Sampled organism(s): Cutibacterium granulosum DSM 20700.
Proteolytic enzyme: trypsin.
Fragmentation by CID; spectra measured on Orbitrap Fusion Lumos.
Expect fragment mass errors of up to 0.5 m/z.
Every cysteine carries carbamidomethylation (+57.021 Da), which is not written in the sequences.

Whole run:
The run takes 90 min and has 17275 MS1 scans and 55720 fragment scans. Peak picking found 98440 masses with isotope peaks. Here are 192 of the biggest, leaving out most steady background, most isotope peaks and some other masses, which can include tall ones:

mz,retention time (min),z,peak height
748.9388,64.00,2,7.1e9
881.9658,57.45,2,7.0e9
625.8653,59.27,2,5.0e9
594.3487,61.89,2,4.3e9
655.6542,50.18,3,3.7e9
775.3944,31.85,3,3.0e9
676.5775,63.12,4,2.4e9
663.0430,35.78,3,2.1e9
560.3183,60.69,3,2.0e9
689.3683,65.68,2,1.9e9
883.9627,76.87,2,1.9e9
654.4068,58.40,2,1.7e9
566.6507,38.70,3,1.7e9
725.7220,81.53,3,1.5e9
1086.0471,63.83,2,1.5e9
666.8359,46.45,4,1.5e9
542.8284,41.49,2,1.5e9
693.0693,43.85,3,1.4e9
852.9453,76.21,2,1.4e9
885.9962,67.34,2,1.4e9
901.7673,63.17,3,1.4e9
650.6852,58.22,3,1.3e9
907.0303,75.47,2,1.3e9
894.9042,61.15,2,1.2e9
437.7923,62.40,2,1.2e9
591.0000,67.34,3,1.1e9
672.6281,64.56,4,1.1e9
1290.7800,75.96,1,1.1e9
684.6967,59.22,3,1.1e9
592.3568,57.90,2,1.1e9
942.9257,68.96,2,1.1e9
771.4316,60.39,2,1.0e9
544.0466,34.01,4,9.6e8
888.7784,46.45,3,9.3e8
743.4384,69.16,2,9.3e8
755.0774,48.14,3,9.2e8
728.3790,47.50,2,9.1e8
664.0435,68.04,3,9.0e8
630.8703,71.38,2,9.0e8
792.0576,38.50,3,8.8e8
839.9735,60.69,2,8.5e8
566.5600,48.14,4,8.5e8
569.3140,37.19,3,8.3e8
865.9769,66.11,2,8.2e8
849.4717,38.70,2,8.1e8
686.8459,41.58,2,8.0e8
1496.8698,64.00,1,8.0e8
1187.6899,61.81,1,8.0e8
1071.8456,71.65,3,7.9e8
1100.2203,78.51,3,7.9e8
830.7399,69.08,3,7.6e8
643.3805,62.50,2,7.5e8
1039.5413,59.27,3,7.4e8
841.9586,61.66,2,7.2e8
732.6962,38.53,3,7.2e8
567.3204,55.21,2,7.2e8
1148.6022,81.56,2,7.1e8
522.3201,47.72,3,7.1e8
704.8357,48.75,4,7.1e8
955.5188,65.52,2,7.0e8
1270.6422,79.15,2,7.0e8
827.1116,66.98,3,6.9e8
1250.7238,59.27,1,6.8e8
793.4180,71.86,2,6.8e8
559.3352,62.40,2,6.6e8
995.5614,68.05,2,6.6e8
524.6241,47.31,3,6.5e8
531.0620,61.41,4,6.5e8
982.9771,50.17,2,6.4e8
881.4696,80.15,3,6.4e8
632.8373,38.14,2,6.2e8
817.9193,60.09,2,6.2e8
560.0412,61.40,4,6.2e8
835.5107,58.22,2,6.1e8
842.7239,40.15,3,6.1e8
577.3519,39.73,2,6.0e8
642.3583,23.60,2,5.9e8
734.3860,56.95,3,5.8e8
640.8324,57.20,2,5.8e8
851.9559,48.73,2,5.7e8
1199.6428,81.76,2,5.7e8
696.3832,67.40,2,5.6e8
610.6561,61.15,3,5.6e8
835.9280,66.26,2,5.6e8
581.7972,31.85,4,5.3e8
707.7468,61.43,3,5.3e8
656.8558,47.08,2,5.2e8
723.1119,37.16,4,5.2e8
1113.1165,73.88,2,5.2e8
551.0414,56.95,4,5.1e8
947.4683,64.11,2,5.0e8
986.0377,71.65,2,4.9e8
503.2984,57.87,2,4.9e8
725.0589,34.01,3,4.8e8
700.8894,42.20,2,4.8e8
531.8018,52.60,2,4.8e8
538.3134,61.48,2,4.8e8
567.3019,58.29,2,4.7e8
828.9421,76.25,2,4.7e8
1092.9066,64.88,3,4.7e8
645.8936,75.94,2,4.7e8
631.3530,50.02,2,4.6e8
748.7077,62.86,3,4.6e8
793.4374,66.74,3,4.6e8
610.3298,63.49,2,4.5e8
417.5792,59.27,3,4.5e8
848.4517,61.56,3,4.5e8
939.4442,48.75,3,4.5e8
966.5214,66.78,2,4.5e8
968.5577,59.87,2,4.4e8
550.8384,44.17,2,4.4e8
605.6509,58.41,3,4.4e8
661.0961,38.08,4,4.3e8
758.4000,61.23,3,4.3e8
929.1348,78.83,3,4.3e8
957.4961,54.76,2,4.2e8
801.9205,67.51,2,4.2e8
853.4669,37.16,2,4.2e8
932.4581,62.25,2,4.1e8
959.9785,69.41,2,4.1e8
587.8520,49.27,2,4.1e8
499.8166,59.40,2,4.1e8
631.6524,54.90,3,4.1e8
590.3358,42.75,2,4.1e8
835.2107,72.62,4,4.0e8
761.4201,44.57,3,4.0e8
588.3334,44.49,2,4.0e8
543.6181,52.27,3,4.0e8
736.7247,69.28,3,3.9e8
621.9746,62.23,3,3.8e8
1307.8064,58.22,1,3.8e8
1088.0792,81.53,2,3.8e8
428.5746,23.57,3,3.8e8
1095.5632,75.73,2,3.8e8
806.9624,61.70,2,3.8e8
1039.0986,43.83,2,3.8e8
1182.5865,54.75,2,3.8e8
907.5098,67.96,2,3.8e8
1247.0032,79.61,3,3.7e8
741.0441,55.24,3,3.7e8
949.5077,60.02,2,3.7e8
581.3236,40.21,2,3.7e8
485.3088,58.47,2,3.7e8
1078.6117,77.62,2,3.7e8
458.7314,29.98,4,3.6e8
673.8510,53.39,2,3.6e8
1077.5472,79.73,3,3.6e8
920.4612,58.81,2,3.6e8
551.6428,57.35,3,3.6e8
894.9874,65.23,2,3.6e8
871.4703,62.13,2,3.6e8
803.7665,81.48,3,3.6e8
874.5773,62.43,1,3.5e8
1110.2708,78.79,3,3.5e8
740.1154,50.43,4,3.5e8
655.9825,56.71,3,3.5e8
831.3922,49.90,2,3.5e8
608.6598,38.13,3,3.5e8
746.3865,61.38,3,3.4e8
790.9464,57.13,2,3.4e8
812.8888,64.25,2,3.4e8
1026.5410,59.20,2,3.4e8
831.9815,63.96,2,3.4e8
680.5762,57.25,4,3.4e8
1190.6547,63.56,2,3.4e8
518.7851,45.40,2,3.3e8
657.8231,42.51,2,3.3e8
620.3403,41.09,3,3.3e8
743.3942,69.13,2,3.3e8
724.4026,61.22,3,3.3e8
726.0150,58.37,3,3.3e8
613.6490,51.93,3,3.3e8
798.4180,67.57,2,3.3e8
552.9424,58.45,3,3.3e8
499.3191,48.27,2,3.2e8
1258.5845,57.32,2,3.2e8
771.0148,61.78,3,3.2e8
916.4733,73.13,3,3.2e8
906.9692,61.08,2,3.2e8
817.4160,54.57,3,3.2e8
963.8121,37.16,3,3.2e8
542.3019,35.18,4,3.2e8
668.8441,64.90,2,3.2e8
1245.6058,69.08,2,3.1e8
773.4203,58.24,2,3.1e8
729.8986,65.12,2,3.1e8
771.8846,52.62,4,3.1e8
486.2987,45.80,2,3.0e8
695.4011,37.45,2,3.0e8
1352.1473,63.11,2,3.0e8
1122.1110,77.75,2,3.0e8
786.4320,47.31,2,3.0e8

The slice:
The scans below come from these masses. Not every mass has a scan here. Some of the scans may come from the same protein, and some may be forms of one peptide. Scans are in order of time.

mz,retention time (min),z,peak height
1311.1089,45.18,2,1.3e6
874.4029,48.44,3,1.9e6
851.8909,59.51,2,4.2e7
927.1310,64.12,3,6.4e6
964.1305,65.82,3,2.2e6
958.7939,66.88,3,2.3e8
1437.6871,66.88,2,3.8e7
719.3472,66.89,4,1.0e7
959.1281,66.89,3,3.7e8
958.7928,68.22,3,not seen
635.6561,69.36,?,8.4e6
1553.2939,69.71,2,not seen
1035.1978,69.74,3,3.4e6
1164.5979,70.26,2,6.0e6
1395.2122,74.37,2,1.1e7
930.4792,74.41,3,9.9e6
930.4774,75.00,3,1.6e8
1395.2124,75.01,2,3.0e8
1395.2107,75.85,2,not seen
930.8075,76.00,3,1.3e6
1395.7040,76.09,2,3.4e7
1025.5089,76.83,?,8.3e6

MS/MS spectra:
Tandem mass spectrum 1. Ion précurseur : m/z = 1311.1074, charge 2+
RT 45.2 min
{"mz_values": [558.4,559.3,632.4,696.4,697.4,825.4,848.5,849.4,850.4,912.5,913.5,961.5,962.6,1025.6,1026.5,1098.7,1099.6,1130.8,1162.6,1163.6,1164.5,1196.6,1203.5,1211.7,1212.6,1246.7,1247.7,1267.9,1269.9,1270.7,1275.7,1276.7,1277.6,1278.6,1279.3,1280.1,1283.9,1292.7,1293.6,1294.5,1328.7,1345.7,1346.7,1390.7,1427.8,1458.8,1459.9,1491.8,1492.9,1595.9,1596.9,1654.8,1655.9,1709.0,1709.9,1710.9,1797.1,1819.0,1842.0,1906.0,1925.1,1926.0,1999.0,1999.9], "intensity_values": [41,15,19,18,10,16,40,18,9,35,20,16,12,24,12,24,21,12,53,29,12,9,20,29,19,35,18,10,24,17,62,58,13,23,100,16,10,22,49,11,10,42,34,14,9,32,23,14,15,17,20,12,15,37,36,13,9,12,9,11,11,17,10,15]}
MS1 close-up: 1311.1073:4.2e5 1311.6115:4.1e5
Shortlist: {"SKINDGTSYYTDIHLSESGM[Oxidation]MVR with an M+1 precursor": 0.45, "SKINDGTSYYTDIHLSESGMM[Oxidation]VR with an M+1 precursor": 0.45, "SKIN[Deamidated]DGTSYYTDIHLSESGM[Oxidation]MVR": 0.10}
From: Acetyl-CoA hydrolase (L860_06380, A0A9X5R3K9)
Annotated peaks (first sequence):
b5+: 558.4
b5+ isotope: 559.3
y6+: 696.4
y6+ isotope: 697.4
y7+: 825.4
y8+: 912.5
y8+ isotope: 913.5
y9+: 1025.6
y9+ isotope: 1026.5
y10+: 1162.6
y10+ isotope: 1163.6
y11+: 1275.7
y11+ isotope: 1276.7
b12-NH3+: 1328.7
b12+: 1345.7
b12+ isotope: 1346.7
y12+: 1390.7
b13+: 1458.8
b13+ isotope: 1459.9
y13+: 1491.8
y13+ isotope: 1492.9
b14+: 1595.9
b14+ isotope: 1596.9
y14+: 1654.8
y14+ isotope: 1655.9
b15+: 1709.0
b15+ isotope: 1709.9
b17+: 1925.1

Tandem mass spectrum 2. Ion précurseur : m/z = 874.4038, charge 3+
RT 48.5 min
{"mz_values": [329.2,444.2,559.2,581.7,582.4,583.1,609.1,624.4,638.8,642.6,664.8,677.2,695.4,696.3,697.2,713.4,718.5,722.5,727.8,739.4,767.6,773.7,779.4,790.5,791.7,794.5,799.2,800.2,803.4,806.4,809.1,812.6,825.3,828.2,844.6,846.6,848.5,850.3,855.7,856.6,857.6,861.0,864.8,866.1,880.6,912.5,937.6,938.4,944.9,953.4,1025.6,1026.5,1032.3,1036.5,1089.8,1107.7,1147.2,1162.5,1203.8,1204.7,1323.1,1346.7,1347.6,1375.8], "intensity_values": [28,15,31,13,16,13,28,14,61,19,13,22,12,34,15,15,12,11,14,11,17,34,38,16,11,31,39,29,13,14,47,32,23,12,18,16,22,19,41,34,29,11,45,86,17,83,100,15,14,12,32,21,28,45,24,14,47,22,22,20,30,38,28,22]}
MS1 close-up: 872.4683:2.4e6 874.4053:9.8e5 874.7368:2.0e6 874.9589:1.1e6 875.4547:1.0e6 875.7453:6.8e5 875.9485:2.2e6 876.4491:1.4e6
Shortlist: {"SKIN[Deamidated]DGTSYYTDIHLSESGMM[Oxidation]VR": 0.35, "SKIN[Deamidated]DGTSYYTDIHLSESGM[Oxidation]MVR": 0.30, "another sequence or form": 0.35}
Same sequence; the site is what is uncertain.
From: Acetyl-CoA hydrolase (L860_06380, A0A9X5R3K9), if the peptide is right
Annotated peaks (first sequence):
b3+: 329.2
b4+: 444.2
b5+: 559.2
y5+: 609.1
y11++: 638.8
b12-H2O++: 664.8
y6+: 696.3
y6+ isotope: 697.2
b14++: 799.2
y7+: 825.3
y14++: 828.2
b15-H2O++: 846.6
b15++: 855.7
y8+: 912.5
y9+: 1025.6
y9+ isotope: 1026.5
y18++: 1032.3
y19++: 1089.8
y20++: 1147.2
y10+: 1162.5
y21++: 1203.8
b12+: 1346.7
b12+ isotope: 1347.6

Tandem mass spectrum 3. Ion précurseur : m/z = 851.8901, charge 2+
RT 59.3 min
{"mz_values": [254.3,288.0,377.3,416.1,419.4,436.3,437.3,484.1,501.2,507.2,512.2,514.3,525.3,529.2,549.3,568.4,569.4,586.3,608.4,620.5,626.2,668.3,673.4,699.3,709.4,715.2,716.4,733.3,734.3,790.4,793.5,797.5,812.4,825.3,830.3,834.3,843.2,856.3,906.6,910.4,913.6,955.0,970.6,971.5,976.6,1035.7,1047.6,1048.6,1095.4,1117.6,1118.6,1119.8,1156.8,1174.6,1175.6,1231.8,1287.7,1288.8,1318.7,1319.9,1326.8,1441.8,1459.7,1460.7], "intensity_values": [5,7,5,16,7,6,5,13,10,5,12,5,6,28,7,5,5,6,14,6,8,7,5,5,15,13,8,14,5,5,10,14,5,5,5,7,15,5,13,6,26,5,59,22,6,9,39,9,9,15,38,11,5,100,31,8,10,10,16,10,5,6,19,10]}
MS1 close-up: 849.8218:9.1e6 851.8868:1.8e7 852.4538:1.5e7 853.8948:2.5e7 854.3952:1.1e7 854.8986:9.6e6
Shortlist: {"DGDQIGFGGFTGSGYPK": 0.99}
From: Acetyl-CoA hydrolase (L860_06380, A0A9X5R3K9)
Annotated peaks:
b3+: 288.0
b4+: 416.1
a5+: 501.2
b5-NH3+: 512.2
b5+: 529.2
b6-H2O+: 568.4
b6+: 586.3
y6+: 608.4
y7+: 709.4
b7-H2O+: 715.2
b7+: 733.3
b7+ isotope: 734.3
b8+: 790.4
b9-NH3+: 830.3
parent-H2O++: 843.2
y9+: 913.6
y10+: 970.6
y10+ isotope: 971.5
b10-H2O+: 976.6
b11+: 1095.4
y11+: 1117.6
y12-H2O+: 1156.8
y12+: 1174.6
y12+ isotope: 1175.6
y13+: 1287.7
y13+ isotope: 1288.8
b15-H2O+: 1441.8
b15+: 1459.7
b15+ isotope: 1460.7

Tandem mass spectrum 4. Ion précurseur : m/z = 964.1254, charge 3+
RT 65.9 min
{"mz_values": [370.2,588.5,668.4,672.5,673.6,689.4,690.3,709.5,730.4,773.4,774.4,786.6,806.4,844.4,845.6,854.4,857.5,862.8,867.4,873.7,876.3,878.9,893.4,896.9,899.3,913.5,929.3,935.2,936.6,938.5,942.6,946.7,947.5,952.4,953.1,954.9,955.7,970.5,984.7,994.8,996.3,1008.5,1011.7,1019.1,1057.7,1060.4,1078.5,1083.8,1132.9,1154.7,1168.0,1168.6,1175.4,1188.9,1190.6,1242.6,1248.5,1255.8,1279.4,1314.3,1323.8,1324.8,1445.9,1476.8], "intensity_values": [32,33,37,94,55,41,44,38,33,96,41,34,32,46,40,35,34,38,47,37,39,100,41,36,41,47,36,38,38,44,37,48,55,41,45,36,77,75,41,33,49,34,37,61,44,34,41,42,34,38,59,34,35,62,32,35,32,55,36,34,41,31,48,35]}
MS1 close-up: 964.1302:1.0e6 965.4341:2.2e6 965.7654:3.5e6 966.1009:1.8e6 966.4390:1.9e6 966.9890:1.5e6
Relative to scan 3, this peptide measures about 1187.59 Da heavier. Recurring here: scan 3's y7+, y9+ and y10+.
Shortlist: {"VM[Oxidation]SADDAAGLIKDGDQIGFGGFTGSGYPK": 0.90}
From: Acetyl-CoA hydrolase (L860_06380, A0A9X5R3K9)
Annotated peaks:
y7+: 709.5
y9+: 913.5
b10+: 947.5
y10+: 970.5
y21++: 1057.7
b26++: 1242.6
y26++: 1279.4

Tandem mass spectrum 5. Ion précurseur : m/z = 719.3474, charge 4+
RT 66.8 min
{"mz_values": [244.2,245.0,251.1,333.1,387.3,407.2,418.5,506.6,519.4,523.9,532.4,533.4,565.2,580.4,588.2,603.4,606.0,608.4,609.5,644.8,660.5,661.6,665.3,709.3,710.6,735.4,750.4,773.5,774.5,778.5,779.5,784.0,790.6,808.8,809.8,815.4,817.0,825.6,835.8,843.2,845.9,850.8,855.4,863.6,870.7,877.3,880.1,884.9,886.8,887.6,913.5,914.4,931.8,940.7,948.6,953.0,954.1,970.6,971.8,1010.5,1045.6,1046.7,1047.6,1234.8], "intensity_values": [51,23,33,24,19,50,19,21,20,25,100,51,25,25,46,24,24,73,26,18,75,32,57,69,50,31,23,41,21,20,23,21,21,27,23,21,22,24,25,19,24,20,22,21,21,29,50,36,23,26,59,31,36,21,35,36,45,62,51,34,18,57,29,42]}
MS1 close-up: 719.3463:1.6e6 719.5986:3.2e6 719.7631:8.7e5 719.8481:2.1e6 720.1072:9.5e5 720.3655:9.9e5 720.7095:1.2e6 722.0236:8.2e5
Relative to scan 4, this peptide measures about 15.99 Da lighter. Shared peaks include scan 4's y7+, y9+ and y10+. Moved by the same mass, divided by the ion's charge: that scan's b26++ to 1234.8.
Shortlist: {"VMSADDAAGLIKDGDQIGFGGFTGSGYPK": 0.90}
From: Acetyl-CoA hydrolase (L860_06380, A0A9X5R3K9)
Annotated peaks:
y2+: 244.2
y3+: 407.2
y6+: 608.4
y6+ isotope: 609.5
b13++ or y13++: 644.8
y7+: 709.3
b17++: 850.8
b18-H2O++: 870.7
y9+: 913.5
y9+ isotope: 914.4
b19++: 953.0
y10+: 970.6
b21++: 1010.5
b26++: 1234.8

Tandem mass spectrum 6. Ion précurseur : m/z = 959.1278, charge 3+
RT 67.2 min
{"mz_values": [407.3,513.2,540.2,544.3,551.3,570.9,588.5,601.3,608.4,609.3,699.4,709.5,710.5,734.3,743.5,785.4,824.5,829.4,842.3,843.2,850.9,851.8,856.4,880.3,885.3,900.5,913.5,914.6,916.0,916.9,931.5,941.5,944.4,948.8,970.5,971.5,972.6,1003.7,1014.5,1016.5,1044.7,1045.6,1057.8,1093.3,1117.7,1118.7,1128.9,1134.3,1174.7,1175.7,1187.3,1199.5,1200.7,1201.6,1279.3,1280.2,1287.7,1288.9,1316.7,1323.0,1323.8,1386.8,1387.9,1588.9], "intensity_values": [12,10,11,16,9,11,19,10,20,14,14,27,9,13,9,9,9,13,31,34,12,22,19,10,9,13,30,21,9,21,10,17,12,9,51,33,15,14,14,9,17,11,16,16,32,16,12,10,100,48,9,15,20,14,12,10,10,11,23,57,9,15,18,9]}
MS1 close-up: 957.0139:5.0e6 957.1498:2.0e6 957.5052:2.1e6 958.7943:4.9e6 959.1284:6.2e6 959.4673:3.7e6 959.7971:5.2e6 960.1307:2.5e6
Shortlist: {"VMSADDAAGLIKDGDQIGFGGFTGSGYPK with an M+1 precursor": 0.90}
From: Acetyl-CoA hydrolase (L860_06380, A0A9X5R3K9)
Annotated peaks:
y3+: 407.3
y5+: 551.3
b6-H2O+: 601.3
y6+: 608.4
y7+: 709.5
y7+ isotope: 710.5
b8-H2O+: 743.5
b17-H2O++: 842.3
y17-H2O++: 843.2
b17++: 850.9
y8+: 856.4
y9+: 913.5
y9+ isotope: 914.6
y18++: 916.0
b10+: 931.5
y10+: 970.5
y10+ isotope: 971.5
b11+: 1044.7
b11+ isotope: 1045.6
y21++: 1057.8
y22++: 1093.3
y11+: 1117.7
y11+ isotope: 1118.7
y23++: 1128.9
b23++: 1134.3
y12+: 1174.7
y12+ isotope: 1175.7
y26++: 1279.3
y13+ or b13+: 1287.7
y27++: 1323.0

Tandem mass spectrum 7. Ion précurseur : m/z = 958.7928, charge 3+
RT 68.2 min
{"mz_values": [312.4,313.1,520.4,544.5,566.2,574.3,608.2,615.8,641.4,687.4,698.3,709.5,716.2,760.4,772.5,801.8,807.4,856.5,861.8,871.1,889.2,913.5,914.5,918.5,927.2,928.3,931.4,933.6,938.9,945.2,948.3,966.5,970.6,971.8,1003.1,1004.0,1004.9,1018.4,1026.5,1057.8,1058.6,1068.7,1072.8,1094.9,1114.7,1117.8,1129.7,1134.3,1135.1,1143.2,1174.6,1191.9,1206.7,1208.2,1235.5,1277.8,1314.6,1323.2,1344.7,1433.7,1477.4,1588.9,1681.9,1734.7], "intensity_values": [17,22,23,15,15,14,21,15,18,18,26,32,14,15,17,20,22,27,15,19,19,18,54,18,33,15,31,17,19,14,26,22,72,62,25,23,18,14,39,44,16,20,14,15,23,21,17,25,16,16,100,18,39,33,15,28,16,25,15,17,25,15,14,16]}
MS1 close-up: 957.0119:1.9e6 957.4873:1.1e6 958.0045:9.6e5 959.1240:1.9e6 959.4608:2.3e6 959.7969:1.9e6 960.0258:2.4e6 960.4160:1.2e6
Relative to scan 4, the neutral mass is about 16.00 Da lighter. Recurring here: that scan's y7+, y10+ and y21++. Shifted by that mass: that scan's b10+ to 931.4.
Shortlist: {"VMSADDAAGLIKDGDQIGFGGFTGSGYPK": 0.90}
From: Acetyl-CoA hydrolase (L860_06380, A0A9X5R3K9)
Annotated peaks:
y7+: 709.5
y8+: 856.5
y9+ or b10-H2O+: 913.5
b10+: 931.4
y10+: 970.6
b11-H2O+: 1026.5
y21++: 1057.8
b23++: 1134.3
y12+: 1174.6
b14+: 1344.7

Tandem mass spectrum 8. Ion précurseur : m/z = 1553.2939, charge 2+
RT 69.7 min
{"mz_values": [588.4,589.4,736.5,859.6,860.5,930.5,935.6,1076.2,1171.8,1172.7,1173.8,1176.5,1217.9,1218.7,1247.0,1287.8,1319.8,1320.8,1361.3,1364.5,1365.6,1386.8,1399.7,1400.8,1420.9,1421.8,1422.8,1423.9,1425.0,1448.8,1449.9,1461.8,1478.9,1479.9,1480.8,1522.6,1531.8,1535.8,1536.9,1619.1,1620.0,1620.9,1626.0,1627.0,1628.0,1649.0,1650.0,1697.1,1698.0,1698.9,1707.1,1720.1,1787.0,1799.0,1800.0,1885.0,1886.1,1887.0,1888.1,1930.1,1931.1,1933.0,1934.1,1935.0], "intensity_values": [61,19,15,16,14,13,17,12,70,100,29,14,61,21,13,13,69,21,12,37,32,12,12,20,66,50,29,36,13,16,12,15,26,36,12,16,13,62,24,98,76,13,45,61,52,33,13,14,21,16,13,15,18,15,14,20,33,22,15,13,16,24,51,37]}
Shortlist: {"GEKFTVNTLTGASTAPELDGALAGVDGIGWR with an M+2 precursor": 0.80, "GEKFTVN[Deamidated]TLTGASTAPELDGALAGVDGIGWR with an M+1 precursor": 0.10}
A deamidated peptide is hard to tell from a heavier isotope of the unmodified one.
From: Acetyl-CoA hydrolase (L860_06380, A0A9X5R3K9)
Annotated peaks (first sequence):
y5+: 588.4
y5+ isotope: 589.4
y8+ or b8-H2O+: 859.6
y9+: 930.5
y12+: 1171.8
y14+: 1399.7
b15-NH3+: 1461.8
b15+: 1478.9
y16+: 1626.0
y17+: 1697.1
y19+: 1885.0
b19+: 1933.0

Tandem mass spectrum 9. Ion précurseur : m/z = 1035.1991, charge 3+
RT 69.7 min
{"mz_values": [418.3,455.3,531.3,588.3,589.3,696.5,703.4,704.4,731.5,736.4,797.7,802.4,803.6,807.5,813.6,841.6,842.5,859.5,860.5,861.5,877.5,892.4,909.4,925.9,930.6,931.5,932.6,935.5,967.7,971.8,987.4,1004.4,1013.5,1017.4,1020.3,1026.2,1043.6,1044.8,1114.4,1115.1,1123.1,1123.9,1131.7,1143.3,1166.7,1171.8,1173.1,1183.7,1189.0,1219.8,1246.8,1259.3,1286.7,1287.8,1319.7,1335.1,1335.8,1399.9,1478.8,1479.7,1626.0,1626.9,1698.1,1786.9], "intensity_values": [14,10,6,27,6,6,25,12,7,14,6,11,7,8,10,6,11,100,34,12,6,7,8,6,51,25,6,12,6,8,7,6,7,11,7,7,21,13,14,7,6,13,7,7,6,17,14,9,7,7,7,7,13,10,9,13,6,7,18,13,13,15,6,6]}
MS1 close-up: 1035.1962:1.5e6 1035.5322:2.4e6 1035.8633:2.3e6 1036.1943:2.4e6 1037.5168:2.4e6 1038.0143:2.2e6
Shortlist: {"GEKFTVNTLTGASTAPELDGALAGVDGIGWR": 0.99}
From: Acetyl-CoA hydrolase (L860_06380, A0A9X5R3K9)
Annotated peaks:
y3+: 418.3
y4+: 531.3
y5+: 588.3
y5+ isotope: 589.3
y6+: 703.4
y7+: 802.4
y7+ isotope: 803.6
y16++: 813.6
y8-NH3+: 842.5
y8+: 859.5
y8+ isotope: 860.5
b8+: 877.5
b18++: 909.4
y9+: 930.6
y9+ isotope: 931.5
y10+: 1043.6
y23++ or b23-H2O++: 1114.4
b23++: 1123.1
b11-NH3+: 1131.7
y12+: 1171.8
b12+: 1219.8
y13+: 1286.7
y13+ isotope: 1287.8
y14+: 1399.9
b15+: 1478.8
b15+ isotope: 1479.7
y16+: 1626.0
y16+ isotope: 1626.9

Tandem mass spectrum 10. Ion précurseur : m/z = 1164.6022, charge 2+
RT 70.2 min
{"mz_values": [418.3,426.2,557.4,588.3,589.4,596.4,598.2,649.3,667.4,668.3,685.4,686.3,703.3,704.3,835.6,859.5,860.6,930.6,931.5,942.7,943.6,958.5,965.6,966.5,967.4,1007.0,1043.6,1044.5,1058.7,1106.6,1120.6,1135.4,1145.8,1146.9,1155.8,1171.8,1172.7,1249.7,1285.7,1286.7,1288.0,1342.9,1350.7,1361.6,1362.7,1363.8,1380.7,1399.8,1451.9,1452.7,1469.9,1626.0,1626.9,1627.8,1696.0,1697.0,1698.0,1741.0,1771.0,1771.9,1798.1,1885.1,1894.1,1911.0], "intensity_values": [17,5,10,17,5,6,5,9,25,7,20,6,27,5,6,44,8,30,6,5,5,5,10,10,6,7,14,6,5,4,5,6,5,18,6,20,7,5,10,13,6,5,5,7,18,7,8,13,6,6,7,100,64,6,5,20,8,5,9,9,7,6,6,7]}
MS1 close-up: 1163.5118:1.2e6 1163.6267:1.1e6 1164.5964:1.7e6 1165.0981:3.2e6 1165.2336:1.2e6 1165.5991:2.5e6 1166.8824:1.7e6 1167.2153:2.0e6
Compared with scan 9, the neutral mass is about 775.39 Da lighter. Shared peaks include that scan's y5+, y8+, y9+, y10+, y12+, y13+, y14+ and y16+.
Shortlist: {"TLTGASTAPELDGALAGVDGIGWR": 0.99}
From: Acetyl-CoA hydrolase (L860_06380, A0A9X5R3K9)
Annotated peaks:
y3+: 418.3
b5-H2O+: 426.2
y5+: 588.3
y5+ isotope: 589.4
b8-H2O+ or y6-H2O+: 685.4
y6+ or b8+: 703.3
y8+: 859.5
y8+ isotope: 860.6
y9+: 930.6
y9+ isotope: 931.5
y21++: 1007.0
y10+: 1043.6
y10+ isotope: 1044.5
parent-H2O++: 1155.8
y12+: 1171.8
y12+ isotope: 1172.7
b14+: 1285.7
y13+: 1286.7
b15-H2O+: 1380.7
y14+: 1399.8
b16-H2O+: 1451.9
b16-H2O+ isotope: 1452.7
b16+: 1469.9
y16+: 1626.0
y16+ isotope: 1626.9
y17+: 1697.0
y17+ isotope: 1698.0
b19+: 1741.0
y19+: 1885.1
b21+: 1911.0

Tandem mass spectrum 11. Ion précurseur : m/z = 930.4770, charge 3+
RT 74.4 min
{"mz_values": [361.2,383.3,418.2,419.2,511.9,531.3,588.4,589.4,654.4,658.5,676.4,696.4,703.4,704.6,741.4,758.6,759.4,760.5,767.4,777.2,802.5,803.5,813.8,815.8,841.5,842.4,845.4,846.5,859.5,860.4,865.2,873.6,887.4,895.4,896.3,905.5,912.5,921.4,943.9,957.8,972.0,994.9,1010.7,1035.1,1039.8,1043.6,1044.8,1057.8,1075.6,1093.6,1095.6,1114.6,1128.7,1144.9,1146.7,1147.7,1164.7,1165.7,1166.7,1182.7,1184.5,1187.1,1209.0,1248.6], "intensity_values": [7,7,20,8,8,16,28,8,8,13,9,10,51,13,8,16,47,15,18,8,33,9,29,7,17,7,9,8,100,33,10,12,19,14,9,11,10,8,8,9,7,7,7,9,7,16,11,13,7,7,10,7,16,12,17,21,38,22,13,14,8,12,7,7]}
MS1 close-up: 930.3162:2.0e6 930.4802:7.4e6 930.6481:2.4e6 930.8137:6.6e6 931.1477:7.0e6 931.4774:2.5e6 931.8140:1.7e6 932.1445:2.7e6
Against scan 9, the neutral mass is about 314.17 Da lighter. Recurring here: that scan's y3+, y4+, y5+, y6+, y7+, y8+, y10+ and y16++. Shifted by that mass: scan 9's b12+ to 905.5 (b9+ here).
Shortlist: {"FTVNTLTGASTAPELDGALAGVDGIGWR": 0.99}
From: Acetyl-CoA hydrolase (L860_06380, A0A9X5R3K9)
Annotated peaks:
y2+: 361.2
y3+: 418.2
y3+ isotope: 419.2
y4+: 531.3
y5+: 588.4
y5+ isotope: 589.4
b6-H2O+: 658.5
b6+: 676.4
y6+: 703.4
y6+ isotope: 704.6
b7-H2O+: 759.4
y7+: 802.5
y7+ isotope: 803.5
y16++: 813.8
y8-H2O+: 841.5
y8-H2O+ isotope: 842.4
y8+: 859.5
y8+ isotope: 860.4
b18-H2O++: 865.2
b9-H2O+: 887.4
b9+: 905.5
y9-H2O+: 912.5
b22-H2O++: 1035.1
y10+: 1043.6
y10+ isotope: 1044.8
y22++: 1057.8
b11-H2O+: 1075.6
b11+: 1093.6
b12-H2O+: 1146.7
b12-NH3+: 1147.7
y24++ or b12+: 1164.7

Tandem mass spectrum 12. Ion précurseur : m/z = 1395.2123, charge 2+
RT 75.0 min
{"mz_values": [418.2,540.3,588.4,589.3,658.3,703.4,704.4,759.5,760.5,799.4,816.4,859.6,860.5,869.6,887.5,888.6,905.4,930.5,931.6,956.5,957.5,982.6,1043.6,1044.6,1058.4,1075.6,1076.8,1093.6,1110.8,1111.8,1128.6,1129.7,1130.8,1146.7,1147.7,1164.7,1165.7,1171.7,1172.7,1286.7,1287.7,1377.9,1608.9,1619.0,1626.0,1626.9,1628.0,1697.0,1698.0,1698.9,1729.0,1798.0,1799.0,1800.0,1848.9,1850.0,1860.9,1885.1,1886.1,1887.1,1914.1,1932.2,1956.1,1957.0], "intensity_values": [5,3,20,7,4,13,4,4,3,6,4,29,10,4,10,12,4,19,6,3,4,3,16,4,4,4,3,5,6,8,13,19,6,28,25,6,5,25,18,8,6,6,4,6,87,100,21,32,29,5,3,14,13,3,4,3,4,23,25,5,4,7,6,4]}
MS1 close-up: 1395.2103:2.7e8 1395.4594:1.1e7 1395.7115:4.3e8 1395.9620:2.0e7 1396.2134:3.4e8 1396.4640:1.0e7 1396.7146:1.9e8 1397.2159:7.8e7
Same neutral mass as scan 11, in a different charge state. The peaks in common include scan 11's b9+, b11+, y3+, y5+, y6+, y8+ and y10+.
Shortlist: {"FTVNTLTGASTAPELDGALAGVDGIGWR": 0.90}
From: Acetyl-CoA hydrolase (L860_06380, A0A9X5R3K9)
Annotated peaks:
y3+: 418.2
y5+: 588.4
y5+ isotope: 589.3
b6-H2O+: 658.3
y6+: 703.4
y6+ isotope: 704.4
b7-H2O+: 759.5
b8-H2O+: 816.4
y8+: 859.6
y8+ isotope: 860.5
b9-H2O+: 887.5
b9-NH3+: 888.6
b9+: 905.4
y9+: 930.5
y9+ isotope: 931.6
y10+: 1043.6
y10+ isotope: 1044.6
b11-H2O+: 1075.6
b11+: 1093.6
b12-H2O+: 1146.7
b12+: 1164.7
y12+: 1171.7
y12+ isotope: 1172.7
y13+: 1286.7
y13+ isotope: 1287.7
y16-NH3+: 1608.9
b16+: 1619.0
y16+: 1626.0
y16+ isotope: 1626.9
y17+: 1697.0
y17+ isotope: 1698.0
b18-H2O+: 1729.0
y18+: 1798.0
y18+ isotope: 1799.0
y19+: 1885.1
y19+ isotope: 1886.1
b20-NH3+: 1914.1
y20+: 1956.1
y20+ isotope: 1957.0

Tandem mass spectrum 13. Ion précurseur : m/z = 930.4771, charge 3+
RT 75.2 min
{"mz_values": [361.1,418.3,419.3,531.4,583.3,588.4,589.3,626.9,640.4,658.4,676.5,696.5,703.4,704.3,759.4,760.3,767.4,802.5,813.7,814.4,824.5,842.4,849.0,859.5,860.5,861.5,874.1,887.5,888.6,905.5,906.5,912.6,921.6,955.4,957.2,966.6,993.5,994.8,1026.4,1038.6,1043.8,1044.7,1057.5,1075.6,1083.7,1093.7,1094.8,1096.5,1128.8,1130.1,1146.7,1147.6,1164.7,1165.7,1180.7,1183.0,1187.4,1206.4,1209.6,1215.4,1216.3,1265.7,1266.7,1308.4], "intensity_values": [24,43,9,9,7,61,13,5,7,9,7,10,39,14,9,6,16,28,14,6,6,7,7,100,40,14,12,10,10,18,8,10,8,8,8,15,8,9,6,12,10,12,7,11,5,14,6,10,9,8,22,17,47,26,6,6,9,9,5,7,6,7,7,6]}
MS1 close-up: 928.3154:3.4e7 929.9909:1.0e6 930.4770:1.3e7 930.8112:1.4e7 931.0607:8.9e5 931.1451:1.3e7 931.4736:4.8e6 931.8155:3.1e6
Same precursor as scan 11. Shared peaks include scan 11's y4+, y5+, y6+, y7+, y8+, y10+, y16++ and y22++.
Shortlist: {"FTVNTLTGASTAPELDGALAGVDGIGWR": 0.90}
From: Acetyl-CoA hydrolase (L860_06380, A0A9X5R3K9)
Annotated peaks:
y2+: 361.1
y3+: 418.3
y3+ isotope: 419.3
y4+: 531.4
y5+: 588.4
y5+ isotope: 589.3
b6-H2O+: 658.4
b6+: 676.5
y6+: 703.4
y6+ isotope: 704.3
b7-H2O+: 759.4
y7+: 802.5
y16++: 813.7
y8-NH3+: 842.4
y17++: 849.0
y8+: 859.5
y8+ isotope: 860.5
b18++: 874.1
b9-H2O+: 887.5
b9+: 905.5
b9+ isotope: 906.5
y9-H2O+: 912.6
b19-H2O++: 921.6
b20-H2O++: 957.2
b21++: 994.8
y10+: 1043.8
y22++: 1057.5
b11-H2O+: 1075.6
b11+: 1093.7
b11+ isotope: 1094.8
b24++: 1130.1
b12-H2O+: 1146.7
b12+ or y24++: 1164.7
b26-H2O++: 1206.4
b26++: 1215.4
b27++: 1308.4

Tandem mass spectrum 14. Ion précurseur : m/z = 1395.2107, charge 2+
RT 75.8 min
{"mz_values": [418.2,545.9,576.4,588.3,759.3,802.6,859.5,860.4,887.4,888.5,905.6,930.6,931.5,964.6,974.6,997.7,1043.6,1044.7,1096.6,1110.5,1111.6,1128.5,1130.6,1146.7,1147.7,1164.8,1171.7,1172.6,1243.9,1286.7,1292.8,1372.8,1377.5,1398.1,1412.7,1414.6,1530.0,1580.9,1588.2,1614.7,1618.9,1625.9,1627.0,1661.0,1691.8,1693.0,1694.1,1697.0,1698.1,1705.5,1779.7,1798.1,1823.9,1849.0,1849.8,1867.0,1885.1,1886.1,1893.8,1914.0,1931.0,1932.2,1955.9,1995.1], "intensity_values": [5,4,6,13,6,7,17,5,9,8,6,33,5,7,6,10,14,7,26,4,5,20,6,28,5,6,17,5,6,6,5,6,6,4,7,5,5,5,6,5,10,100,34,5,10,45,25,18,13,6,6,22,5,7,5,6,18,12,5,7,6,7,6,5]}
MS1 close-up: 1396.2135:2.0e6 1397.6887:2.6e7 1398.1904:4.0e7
The same neutral mass as scan 11, at another charge. Shared peaks include that scan's b9+, y3+, y5+, y7+, y8+ and y10+.
Shortlist: {"FTVNTLTGASTAPELDGALAGVDGIGWR": 0.90}
From: Acetyl-CoA hydrolase (L860_06380, A0A9X5R3K9)
Annotated peaks:
y3+: 418.2
y5+: 588.3
b7-H2O+: 759.3
y7+: 802.6
y8+: 859.5
y8+ isotope: 860.4
b9-H2O+: 887.4
b9+: 905.6
y9+: 930.6
y9+ isotope: 931.5
a10+: 964.6
b10-H2O+: 974.6
y10+: 1043.6
y10+ isotope: 1044.7
y11-H2O+: 1096.6
b12-H2O+: 1146.7
y12+: 1171.7
y12+ isotope: 1172.6
y13+: 1286.7
b14-H2O+: 1372.8
b16+: 1618.9
y16+: 1625.9
y16+ isotope: 1627.0
y17+: 1697.0
y17+ isotope: 1698.1
y18+: 1798.1
y19-H2O+: 1867.0
y19+: 1885.1
y19+ isotope: 1886.1
b20-NH3+: 1914.0
b20+: 1931.0
b20+ isotope: 1932.2
y21-H2O+: 1995.1

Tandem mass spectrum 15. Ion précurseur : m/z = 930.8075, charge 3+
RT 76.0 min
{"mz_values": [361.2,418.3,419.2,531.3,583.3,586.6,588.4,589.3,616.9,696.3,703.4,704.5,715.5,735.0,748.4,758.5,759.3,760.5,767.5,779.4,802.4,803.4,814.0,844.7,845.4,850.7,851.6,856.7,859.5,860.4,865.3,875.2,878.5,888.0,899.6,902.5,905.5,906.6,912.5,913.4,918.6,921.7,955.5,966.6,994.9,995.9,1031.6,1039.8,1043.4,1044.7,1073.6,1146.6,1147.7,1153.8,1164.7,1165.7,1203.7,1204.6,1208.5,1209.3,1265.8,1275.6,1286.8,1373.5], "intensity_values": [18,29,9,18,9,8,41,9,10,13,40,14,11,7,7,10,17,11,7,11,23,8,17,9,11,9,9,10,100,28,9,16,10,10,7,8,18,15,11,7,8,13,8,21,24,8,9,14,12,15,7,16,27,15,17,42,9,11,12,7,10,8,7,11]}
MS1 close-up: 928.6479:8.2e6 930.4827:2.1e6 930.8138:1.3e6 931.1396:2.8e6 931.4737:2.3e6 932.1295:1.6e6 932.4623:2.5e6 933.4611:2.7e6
Against scan 12, this peptide measures about 0.99 Da heavier. Recurring here: that scan's y3+, y5+, y6+, y8+, y10+ and y13+.
Shortlist: {"FTVN[Deamidated]TLTGASTAPELDGALAGVDGIGWR": 0.60, "another sequence or form": 0.40}
From: Acetyl-CoA hydrolase (L860_06380, A0A9X5R3K9), if the peptide is right
Annotated peaks:
y2+: 361.2
y3+: 418.3
y3+ isotope: 419.2
y4+: 531.3
y12++: 586.6
y5+: 588.4
y5+ isotope: 589.3
b14++: 696.3
y6+: 703.4
y6+ isotope: 704.5
y7+: 802.4
y7+ isotope: 803.4
y8+: 859.5
y8+ isotope: 860.4
a9+: 878.5
y18++: 899.6
y9-H2O+: 912.5
y9-H2O+ isotope: 913.4
b20++: 966.6
b21++: 994.9
y10+: 1043.4
b22++: 1044.7
b12-H2O+: 1147.7
y24++: 1164.7
b12+: 1165.7
y13+: 1286.8

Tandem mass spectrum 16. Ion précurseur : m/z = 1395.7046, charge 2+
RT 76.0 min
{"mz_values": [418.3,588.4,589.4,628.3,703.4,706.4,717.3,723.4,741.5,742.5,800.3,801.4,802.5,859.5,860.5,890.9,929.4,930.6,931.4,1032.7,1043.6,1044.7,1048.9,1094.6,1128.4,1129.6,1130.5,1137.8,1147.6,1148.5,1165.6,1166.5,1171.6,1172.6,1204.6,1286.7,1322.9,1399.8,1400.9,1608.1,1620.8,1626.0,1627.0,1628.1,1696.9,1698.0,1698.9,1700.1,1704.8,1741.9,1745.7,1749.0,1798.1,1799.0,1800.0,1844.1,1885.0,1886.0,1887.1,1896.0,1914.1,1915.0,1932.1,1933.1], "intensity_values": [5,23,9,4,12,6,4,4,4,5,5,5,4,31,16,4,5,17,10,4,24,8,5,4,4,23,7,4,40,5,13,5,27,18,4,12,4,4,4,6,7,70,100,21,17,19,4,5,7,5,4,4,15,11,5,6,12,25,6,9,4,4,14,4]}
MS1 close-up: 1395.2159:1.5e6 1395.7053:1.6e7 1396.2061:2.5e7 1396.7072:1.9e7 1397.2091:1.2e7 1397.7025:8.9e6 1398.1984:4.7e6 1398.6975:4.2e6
Relative to scan 12, the neutral mass is about 0.98 Da heavier. The peaks in common include that scan's y9+, y10+, y12+, y13+, y16+, y17+, y18+ and y19+.
Shortlist: {"FTVN[Deamidated]TLTGASTAPELDGALAGVDGIGWR": 0.85, "another sequence or form": 0.15}
From: Acetyl-CoA hydrolase (L860_06380, A0A9X5R3K9)
Annotated peaks:
y3+: 418.3
y5+: 588.4
y5+ isotope: 589.4
y6+: 703.4
y7+: 802.5
y8+: 859.5
y8+ isotope: 860.5
y9+: 930.6
y9+ isotope: 931.4
y10+: 1043.6
y10+ isotope: 1044.7
b11+: 1094.6
a12+: 1137.8
b12-H2O+: 1147.6
b12+: 1165.6
b12+ isotope: 1166.5
y12+: 1171.6
y12+ isotope: 1172.6
y13+: 1286.7
y14+: 1399.8
y14+ isotope: 1400.9
y16+: 1626.0
y17+: 1696.9
y17+ isotope: 1698.0
y18+: 1798.1
y18+ isotope: 1799.0
b19-NH3+: 1844.1
y19+: 1885.0
b20-H2O+: 1914.1
b20+: 1932.1
b20+ isotope: 1933.1

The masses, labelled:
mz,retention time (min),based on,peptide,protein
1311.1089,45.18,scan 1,SKINDGTSYYTDIHLSESGM[Oxidation]MVR with an M+1 precursor (modification uncertain),Acetyl-CoA hydrolase (A0A9X5R3K9)
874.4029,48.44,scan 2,SKIN[Deamidated]DGTSYYTDIHLSESGMM[Oxidation]VR (only a guess),"Acetyl-CoA hydrolase (A0A9X5R3K9), if the peptide is right"
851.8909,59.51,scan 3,DGDQIGFGGFTGSGYPK,Acetyl-CoA hydrolase (A0A9X5R3K9)
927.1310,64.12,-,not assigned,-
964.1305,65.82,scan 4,VM[Oxidation]SADDAAGLIKDGDQIGFGGFTGSGYPK,Acetyl-CoA hydrolase (A0A9X5R3K9)
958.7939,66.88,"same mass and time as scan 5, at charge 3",VMSADDAAGLIKDGDQIGFGGFTGSGYPK,Acetyl-CoA hydrolase (A0A9X5R3K9)
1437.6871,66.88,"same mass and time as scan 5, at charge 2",VMSADDAAGLIKDGDQIGFGGFTGSGYPK,Acetyl-CoA hydrolase (A0A9X5R3K9)
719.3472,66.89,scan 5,VMSADDAAGLIKDGDQIGFGGFTGSGYPK,Acetyl-CoA hydrolase (A0A9X5R3K9)
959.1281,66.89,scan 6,VMSADDAAGLIKDGDQIGFGGFTGSGYPK with an M+1 precursor,Acetyl-CoA hydrolase (A0A9X5R3K9)
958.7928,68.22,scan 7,VMSADDAAGLIKDGDQIGFGGFTGSGYPK,Acetyl-CoA hydrolase (A0A9X5R3K9)
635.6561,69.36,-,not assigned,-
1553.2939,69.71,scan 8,GEKFTVNTLTGASTAPELDGALAGVDGIGWR with an M+2 precursor (uncertain),Acetyl-CoA hydrolase (A0A9X5R3K9)
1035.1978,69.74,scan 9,GEKFTVNTLTGASTAPELDGALAGVDGIGWR,Acetyl-CoA hydrolase (A0A9X5R3K9)
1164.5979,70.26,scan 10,TLTGASTAPELDGALAGVDGIGWR,Acetyl-CoA hydrolase (A0A9X5R3K9)
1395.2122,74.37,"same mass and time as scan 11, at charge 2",FTVNTLTGASTAPELDGALAGVDGIGWR,Acetyl-CoA hydrolase (A0A9X5R3K9)
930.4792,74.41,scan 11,FTVNTLTGASTAPELDGALAGVDGIGWR,Acetyl-CoA hydrolase (A0A9X5R3K9)
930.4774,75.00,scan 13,FTVNTLTGASTAPELDGALAGVDGIGWR,Acetyl-CoA hydrolase (A0A9X5R3K9)
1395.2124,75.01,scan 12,FTVNTLTGASTAPELDGALAGVDGIGWR,Acetyl-CoA hydrolase (A0A9X5R3K9)
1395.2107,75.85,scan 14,FTVNTLTGASTAPELDGALAGVDGIGWR,Acetyl-CoA hydrolase (A0A9X5R3K9)
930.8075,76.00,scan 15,FTVN[Deamidated]TLTGASTAPELDGALAGVDGIGWR (uncertain),"Acetyl-CoA hydrolase (A0A9X5R3K9), if the peptide is right"
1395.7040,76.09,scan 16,FTVN[Deamidated]TLTGASTAPELDGALAGVDGIGWR,Acetyl-CoA hydrolase (A0A9X5R3K9)
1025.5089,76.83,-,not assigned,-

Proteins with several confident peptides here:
- Scans 1, 3, 4, 5, 6, 7, 8, 9, 10, 11, 12, 13, 14 and 16: 6 peptides of Acetyl-CoA hydrolase (L860_06380, A0A9X5R3K9). These scans cover residues 14-42, 59-89 and 100-122 of its 504 residues. Scans 2 and 15 may belong here too.